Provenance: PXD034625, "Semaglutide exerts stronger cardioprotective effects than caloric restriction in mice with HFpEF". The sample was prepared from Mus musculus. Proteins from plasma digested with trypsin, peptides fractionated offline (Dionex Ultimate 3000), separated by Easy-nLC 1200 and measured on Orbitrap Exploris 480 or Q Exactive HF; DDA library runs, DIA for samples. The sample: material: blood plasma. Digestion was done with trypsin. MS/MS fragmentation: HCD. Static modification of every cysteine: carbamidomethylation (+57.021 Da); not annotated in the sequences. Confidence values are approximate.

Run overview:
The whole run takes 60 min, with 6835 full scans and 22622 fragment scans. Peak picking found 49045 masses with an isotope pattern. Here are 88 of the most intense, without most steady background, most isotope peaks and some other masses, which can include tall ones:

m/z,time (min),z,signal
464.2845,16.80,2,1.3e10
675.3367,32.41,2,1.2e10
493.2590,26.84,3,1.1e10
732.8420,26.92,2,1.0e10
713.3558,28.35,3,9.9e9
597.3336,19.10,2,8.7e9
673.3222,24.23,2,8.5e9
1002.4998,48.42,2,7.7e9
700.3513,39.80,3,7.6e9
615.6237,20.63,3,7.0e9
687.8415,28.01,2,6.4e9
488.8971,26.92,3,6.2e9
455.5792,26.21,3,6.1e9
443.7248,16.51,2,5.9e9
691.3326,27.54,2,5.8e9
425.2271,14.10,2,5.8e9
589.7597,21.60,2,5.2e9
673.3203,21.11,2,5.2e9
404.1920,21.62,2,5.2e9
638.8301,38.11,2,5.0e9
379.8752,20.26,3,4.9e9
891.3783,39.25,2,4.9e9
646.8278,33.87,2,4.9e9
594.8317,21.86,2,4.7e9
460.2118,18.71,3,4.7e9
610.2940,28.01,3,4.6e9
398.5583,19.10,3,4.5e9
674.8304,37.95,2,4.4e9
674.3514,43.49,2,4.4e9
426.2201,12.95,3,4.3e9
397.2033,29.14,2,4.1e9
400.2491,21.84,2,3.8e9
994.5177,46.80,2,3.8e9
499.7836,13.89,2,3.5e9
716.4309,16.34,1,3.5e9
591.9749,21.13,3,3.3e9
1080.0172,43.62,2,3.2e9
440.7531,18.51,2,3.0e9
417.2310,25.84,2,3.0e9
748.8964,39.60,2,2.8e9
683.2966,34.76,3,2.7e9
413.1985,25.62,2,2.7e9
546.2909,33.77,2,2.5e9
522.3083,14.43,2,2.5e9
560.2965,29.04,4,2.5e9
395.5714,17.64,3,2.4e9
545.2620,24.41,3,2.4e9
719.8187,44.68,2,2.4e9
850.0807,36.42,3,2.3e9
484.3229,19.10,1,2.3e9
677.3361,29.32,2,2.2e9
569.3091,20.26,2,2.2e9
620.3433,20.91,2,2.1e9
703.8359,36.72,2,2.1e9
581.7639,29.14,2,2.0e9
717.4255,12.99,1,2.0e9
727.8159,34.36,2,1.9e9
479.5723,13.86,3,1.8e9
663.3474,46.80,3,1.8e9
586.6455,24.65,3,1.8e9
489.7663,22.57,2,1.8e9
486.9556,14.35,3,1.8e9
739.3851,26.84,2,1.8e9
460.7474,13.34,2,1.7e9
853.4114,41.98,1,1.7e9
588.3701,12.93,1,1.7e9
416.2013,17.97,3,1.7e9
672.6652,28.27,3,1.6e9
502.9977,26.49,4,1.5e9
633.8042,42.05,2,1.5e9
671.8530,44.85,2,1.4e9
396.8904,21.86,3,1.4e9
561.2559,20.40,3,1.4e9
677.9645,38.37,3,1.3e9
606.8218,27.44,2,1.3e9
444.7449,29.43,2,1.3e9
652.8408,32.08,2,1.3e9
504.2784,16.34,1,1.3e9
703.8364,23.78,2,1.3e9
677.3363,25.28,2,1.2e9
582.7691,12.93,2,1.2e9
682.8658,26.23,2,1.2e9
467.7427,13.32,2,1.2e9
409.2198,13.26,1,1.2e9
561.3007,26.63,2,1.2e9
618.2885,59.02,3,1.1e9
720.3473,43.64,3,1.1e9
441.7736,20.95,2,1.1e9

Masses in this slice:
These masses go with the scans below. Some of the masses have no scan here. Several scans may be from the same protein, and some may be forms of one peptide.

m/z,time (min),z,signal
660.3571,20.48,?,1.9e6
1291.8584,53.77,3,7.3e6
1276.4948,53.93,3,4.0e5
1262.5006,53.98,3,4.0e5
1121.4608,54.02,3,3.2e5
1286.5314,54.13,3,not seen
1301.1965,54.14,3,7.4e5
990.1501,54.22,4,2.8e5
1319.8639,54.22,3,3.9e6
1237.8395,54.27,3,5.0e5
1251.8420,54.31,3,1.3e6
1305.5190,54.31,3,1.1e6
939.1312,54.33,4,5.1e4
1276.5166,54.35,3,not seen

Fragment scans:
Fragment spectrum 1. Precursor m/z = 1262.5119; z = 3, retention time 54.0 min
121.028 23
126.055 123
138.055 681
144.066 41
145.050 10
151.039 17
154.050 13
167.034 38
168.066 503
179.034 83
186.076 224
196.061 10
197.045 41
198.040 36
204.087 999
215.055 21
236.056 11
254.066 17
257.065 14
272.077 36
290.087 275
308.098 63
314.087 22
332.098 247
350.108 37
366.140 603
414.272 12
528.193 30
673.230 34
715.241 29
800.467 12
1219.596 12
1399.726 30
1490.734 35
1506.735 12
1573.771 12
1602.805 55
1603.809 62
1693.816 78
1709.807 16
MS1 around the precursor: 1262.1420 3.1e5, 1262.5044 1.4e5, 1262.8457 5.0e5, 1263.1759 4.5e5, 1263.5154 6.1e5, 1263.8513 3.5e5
Sequence: no confident match

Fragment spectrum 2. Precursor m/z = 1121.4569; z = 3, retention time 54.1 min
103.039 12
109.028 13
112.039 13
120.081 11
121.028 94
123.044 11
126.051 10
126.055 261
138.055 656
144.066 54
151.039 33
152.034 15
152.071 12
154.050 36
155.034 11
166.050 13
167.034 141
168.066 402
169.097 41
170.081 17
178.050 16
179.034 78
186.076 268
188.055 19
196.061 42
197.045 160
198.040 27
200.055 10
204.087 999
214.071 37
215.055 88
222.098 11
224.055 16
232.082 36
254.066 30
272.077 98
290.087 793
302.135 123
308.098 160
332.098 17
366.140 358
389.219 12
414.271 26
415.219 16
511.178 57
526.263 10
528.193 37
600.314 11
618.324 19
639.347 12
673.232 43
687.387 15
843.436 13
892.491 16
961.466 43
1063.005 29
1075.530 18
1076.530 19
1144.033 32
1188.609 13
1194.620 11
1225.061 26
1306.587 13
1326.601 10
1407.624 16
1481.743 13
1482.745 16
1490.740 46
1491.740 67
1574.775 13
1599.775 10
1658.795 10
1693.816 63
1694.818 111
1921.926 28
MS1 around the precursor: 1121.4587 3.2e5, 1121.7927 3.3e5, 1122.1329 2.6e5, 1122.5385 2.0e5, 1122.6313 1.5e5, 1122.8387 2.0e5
Sequence: N(HexNAc3Hex4NeuGc2)STLCDLCIGPLK
Est. probability: 0.90
Competing matches: n/a
Identified fragments:
- oxonium HexNAc fragment, 138.055
- oxonium HexNAc fragment, 144.066
- oxonium HexNAc-2H2O, 168.066
- oxonium HexNAc-H2O, 186.076
- oxonium HexNAc, 204.087
- oxonium NeuGc-H2O, 290.087
- oxonium NeuGc, 308.098
- oxonium HexHexNAc, 366.140
- y(4), 414.271
- oxonium Hex2HexNAc, 528.193
- y(6), 687.387
- y(9), 1075.530
- y(9) iso1, 1076.530
- y(10), 1188.609
- b(12)-H2O, 1326.601
- Y0, 1490.740
- Y0 iso1, 1491.740
- Y1, 1693.816
- Y1 iso1, 1694.818

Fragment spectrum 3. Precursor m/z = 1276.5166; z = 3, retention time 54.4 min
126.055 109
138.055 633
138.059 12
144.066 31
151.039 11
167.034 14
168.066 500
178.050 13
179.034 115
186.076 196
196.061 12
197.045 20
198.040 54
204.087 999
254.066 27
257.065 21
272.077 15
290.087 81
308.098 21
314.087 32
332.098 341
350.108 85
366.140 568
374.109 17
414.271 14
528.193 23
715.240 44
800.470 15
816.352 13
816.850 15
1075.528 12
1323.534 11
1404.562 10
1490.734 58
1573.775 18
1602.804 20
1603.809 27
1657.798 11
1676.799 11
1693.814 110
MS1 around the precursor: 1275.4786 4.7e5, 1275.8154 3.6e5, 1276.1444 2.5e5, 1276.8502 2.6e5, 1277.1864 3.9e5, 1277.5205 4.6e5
Sequence: NSTLCDLCIGPLK, glycosylated (about 2336 Da of glycan, composition uncertain), taking the precursor as the M+1 isotope peak
Est. probability: 0.90
Competing matches: n/a
Identified fragments:
- oxonium HexNAc fragment, 138.055
- oxonium HexNAc fragment, 144.066
- oxonium HexNAc-2H2O, 168.066
- oxonium HexNAc-H2O, 186.076
- oxonium HexNAc, 204.087
- oxonium NeuGc-H2O, 290.087
- oxonium NeuGc, 308.098
- oxonium HexHexNAc, 366.140
- y(4), 414.271
- oxonium Hex2HexNAc, 528.193
- y(7), 800.470
- y(9), 1075.528
- Y0, 1490.734
- Y1, 1693.814

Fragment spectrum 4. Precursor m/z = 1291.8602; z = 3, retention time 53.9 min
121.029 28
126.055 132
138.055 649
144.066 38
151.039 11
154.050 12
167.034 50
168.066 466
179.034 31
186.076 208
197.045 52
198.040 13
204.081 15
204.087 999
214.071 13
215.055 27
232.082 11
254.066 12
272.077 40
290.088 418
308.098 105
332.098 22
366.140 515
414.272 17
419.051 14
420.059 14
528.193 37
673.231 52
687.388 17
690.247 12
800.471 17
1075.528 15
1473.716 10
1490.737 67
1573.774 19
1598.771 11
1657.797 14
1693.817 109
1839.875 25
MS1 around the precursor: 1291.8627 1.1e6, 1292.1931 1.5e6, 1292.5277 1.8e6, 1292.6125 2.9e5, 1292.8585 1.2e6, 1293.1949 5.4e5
Sequence: N(HexNAc4Hex5Fuc1NeuGc2)STLCDLCIGPLK
Est. probability: 0.90
Competing matches: n/a
Identified fragments:
- oxonium HexNAc fragment, 138.055
- oxonium HexNAc fragment, 144.066
- oxonium HexNAc-2H2O, 168.066
- oxonium HexNAc-H2O, 186.076
- oxonium HexNAc, 204.087
- oxonium NeuGc-H2O, 290.088
- oxonium NeuGc, 308.098
- oxonium HexHexNAc, 366.140
- y(4), 414.272
- oxonium Hex2HexNAc, 528.193
- y(6), 687.388
- y(7), 800.471
- y(9), 1075.528
- Y0, 1490.737
- Y1, 1693.817
- Y1+Fuc, 1839.875

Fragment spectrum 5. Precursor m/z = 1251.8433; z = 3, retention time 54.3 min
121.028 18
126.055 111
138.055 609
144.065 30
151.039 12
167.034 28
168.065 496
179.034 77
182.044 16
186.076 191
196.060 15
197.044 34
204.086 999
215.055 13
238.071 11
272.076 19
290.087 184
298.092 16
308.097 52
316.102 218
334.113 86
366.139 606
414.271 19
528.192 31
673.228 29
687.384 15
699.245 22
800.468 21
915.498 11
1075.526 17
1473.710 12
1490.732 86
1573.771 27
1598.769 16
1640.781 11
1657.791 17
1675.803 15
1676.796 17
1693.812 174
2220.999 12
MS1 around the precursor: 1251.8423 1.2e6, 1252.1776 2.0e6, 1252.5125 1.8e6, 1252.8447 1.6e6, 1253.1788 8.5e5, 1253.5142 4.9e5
Sequence: NSTLCDLCIGPLK with an N-glycan of about 2263 Da, composition not settled
Est. probability: 0.90
Competing matches: n/a
Identified fragments:
- oxonium HexNAc fragment, 138.055
- oxonium HexNAc fragment, 144.065
- oxonium HexNAc-2H2O, 168.065
- oxonium HexNAc-H2O, 186.076
- oxonium HexNAc, 204.086
- oxonium HexHexNAc, 366.139
- y(4), 414.271
- oxonium Hex2HexNAc, 528.192
- y(6), 687.384
- y(7), 800.468
- y(8), 915.498
- y(9), 1075.526
- Y0, 1490.732
- Y1, 1693.812
- Y4, 2220.999

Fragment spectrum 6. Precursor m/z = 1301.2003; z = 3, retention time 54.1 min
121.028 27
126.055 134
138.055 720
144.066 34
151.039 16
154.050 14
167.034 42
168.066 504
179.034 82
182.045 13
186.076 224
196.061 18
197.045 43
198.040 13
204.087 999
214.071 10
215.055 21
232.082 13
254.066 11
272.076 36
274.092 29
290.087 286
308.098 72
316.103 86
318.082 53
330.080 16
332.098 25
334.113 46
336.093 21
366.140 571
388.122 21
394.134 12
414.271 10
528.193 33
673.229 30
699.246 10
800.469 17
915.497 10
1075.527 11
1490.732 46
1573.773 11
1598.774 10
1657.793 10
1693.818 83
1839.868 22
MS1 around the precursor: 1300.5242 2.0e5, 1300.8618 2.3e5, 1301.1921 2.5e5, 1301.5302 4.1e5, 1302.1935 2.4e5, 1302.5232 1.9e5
Sequence: NSTLCDLCIGPLK plus an N-glycan near 2409 Da; its composition is open, taking the precursor as the M+2 isotope peak
Est. probability: 0.90
Competing matches: n/a
Identified fragments:
- oxonium HexNAc fragment, 138.055
- oxonium HexNAc fragment, 144.066
- oxonium HexNAc-2H2O, 168.066
- oxonium HexNAc-H2O, 186.076
- oxonium HexNAc, 204.087
- oxonium NeuAc-H2O, 274.092
- oxonium HexHexNAc, 366.140
- y(4), 414.271
- oxonium Hex2HexNAc, 528.193
- y(7), 800.469
- y(8), 915.497
- y(9), 1075.527
- Y0, 1490.732
- Y1, 1693.818
- Y1+Fuc, 1839.868

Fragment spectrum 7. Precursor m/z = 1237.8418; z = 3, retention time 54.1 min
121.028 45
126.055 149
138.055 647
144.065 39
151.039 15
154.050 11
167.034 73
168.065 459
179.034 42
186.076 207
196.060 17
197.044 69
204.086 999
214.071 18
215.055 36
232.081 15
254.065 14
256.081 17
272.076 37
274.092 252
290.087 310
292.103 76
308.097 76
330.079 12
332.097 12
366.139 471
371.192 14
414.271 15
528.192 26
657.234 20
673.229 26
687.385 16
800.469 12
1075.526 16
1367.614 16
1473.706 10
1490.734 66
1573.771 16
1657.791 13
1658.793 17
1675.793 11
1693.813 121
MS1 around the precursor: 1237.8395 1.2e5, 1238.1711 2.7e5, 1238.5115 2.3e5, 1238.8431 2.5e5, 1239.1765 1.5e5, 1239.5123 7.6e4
Sequence: N(HexNAc4Hex5NeuAc1NeuGc1)STLCDLCIGPLK
Est. probability: 0.90
Competing matches: n/a
Identified fragments:
- oxonium HexNAc fragment, 138.055
- oxonium HexNAc fragment, 144.065
- oxonium HexNAc-2H2O, 168.065
- oxonium HexNAc-H2O, 186.076
- oxonium HexNAc, 204.086
- oxonium NeuAc-H2O, 274.092
- oxonium NeuGc-H2O, 290.087
- oxonium NeuAc, 292.103
- oxonium NeuGc, 308.097
- oxonium HexHexNAc, 366.139
- y(4), 414.271
- oxonium Hex2HexNAc, 528.192
- oxonium HexHexNAcNeuAc, 657.234
- y(6), 687.385
- y(7), 800.469
- y(9), 1075.526
- Y0, 1490.734
- Y1, 1693.813

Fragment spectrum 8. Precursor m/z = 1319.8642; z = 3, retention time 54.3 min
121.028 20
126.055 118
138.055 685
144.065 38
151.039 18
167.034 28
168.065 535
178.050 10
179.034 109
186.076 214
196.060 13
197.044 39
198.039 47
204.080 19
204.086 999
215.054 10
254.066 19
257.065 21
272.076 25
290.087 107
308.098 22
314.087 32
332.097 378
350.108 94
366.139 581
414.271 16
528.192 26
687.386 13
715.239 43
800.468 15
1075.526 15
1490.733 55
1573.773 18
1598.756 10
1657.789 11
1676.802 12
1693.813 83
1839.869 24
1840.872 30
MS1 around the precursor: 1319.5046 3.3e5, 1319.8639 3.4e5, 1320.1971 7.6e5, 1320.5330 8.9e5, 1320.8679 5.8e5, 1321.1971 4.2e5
Sequence: NSTLCDLCIGPLK, glycosylated (about 2465 Da of glycan, composition uncertain), taking the precursor as the M+2 isotope peak
Est. probability: 0.90
Competing matches: n/a
Identified fragments:
- oxonium HexNAc fragment, 138.055
- oxonium HexNAc fragment, 144.065
- oxonium HexNAc-2H2O, 168.065
- oxonium HexNAc-H2O, 186.076
- oxonium HexNAc, 204.086
- oxonium NeuGc-H2O, 290.087
- oxonium NeuGc, 308.098
- oxonium HexHexNAc, 366.139
- y(4), 414.271
- oxonium Hex2HexNAc, 528.192
- y(6), 687.386
- y(7), 800.468
- y(9), 1075.526
- Y0, 1490.733
- Y1, 1693.813

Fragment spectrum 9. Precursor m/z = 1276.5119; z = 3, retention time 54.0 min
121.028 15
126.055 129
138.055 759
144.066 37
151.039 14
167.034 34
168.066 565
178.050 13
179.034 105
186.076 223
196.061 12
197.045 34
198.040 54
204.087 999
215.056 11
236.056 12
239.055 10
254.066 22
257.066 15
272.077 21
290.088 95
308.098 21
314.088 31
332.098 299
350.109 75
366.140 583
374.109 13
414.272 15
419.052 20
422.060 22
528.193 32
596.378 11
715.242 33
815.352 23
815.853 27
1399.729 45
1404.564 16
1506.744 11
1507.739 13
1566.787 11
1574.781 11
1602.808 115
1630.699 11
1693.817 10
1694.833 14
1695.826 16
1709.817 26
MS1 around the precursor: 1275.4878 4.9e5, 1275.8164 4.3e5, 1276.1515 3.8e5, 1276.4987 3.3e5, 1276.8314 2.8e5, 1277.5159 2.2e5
Sequence: no reliable match

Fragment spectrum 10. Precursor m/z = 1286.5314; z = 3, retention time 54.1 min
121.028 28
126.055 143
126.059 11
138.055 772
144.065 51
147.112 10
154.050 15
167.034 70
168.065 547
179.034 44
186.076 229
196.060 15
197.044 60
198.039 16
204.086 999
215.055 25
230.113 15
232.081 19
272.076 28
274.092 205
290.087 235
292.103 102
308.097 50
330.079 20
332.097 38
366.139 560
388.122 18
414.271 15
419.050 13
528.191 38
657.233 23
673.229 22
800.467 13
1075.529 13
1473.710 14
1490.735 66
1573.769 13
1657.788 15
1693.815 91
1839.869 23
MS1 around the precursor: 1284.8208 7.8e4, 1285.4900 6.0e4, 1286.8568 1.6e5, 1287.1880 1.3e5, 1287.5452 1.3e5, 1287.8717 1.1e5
Sequence: N(HexNAc4Hex5Fuc1NeuAc1NeuGc1)STLCDLCIGPLK
Est. probability: 0.90
Competing matches: n/a
Identified fragments:
- oxonium HexNAc fragment, 138.055
- oxonium HexNAc fragment, 144.065
- y(1), 147.112
- oxonium HexNAc-2H2O, 168.065
- oxonium HexNAc-H2O, 186.076
- oxonium HexNAc, 204.086
- oxonium NeuAc-H2O, 274.092
- oxonium NeuGc-H2O, 290.087
- oxonium NeuAc, 292.103
- oxonium NeuGc, 308.097
- oxonium HexHexNAc, 366.139
- y(4), 414.271
- oxonium Hex2HexNAc, 528.191
- oxonium HexHexNAcNeuAc, 657.233
- y(7), 800.467
- y(9), 1075.529
- Y0, 1490.735
- Y1, 1693.815
- Y1+Fuc, 1839.869

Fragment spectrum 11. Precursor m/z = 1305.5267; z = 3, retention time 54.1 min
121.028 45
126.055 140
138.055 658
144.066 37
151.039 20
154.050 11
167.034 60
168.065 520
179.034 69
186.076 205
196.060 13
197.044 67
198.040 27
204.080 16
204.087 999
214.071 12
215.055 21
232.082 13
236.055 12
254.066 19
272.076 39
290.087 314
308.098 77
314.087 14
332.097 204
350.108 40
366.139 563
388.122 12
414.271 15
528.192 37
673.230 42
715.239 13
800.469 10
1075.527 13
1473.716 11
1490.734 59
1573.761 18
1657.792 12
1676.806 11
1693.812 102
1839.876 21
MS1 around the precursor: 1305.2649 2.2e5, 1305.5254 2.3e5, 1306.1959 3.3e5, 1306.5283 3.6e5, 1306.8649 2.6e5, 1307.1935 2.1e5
Sequence: N(HexNAc5Hex4Fuc1NeuGc2)STLCDLCIGPLK
Est. probability: 0.90
Competing matches: n/a
Identified fragments:
- oxonium HexNAc fragment, 138.055
- oxonium HexNAc fragment, 144.066
- oxonium HexNAc-2H2O, 168.065
- oxonium HexNAc-H2O, 186.076
- oxonium HexNAc, 204.087
- oxonium NeuGc-H2O, 290.087
- oxonium NeuGc, 308.098
- oxonium HexHexNAc, 366.139
- y(4), 414.271
- oxonium Hex2HexNAc, 528.192
- y(7), 800.469
- y(9), 1075.527
- Y0, 1490.734
- Y1, 1693.812
- Y1+Fuc, 1839.876

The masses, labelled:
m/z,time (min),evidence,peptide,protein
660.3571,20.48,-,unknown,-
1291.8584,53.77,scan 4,N(HexNAc4Hex5Fuc1NeuGc2)STLCDLCIGPLK,Tf
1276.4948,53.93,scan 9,unknown,-
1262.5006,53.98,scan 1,unknown,-
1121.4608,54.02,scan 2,N(HexNAc3Hex4NeuGc2)STLCDLCIGPLK,Tf
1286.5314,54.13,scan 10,N(HexNAc4Hex5Fuc1NeuAc1NeuGc1)STLCDLCIGPLK,Tf
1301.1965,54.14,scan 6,"NSTLCDLCIGPLK, glycosylated (about 2409 Da of glycan, composition uncertain), taking the precursor as the M+2 isotope peak",Tf
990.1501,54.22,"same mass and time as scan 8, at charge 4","NSTLCDLCIGPLK, glycosylated (about 2465 Da of glycan, composition uncertain), taking the precursor as the M+2 isotope peak",Tf
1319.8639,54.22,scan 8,"NSTLCDLCIGPLK carrying about 2465 Da of N-glycan of unsettled composition, taking the precursor as the M+2 isotope peak",Tf
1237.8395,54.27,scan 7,N(HexNAc4Hex5NeuAc1NeuGc1)STLCDLCIGPLK,Tf
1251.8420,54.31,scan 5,"NSTLCDLCIGPLK with an N-glycan of about 2263 Da, composition not settled",Tf
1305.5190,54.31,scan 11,N(HexNAc5Hex4Fuc1NeuGc2)STLCDLCIGPLK,Tf
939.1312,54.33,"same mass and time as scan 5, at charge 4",NSTLCDLCIGPLK plus an N-glycan near 2263 Da; its composition is open,Tf
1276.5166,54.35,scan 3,"NSTLCDLCIGPLK with an N-glycan of about 2336 Da, composition not settled, taking the precursor as the M+1 isotope peak",Tf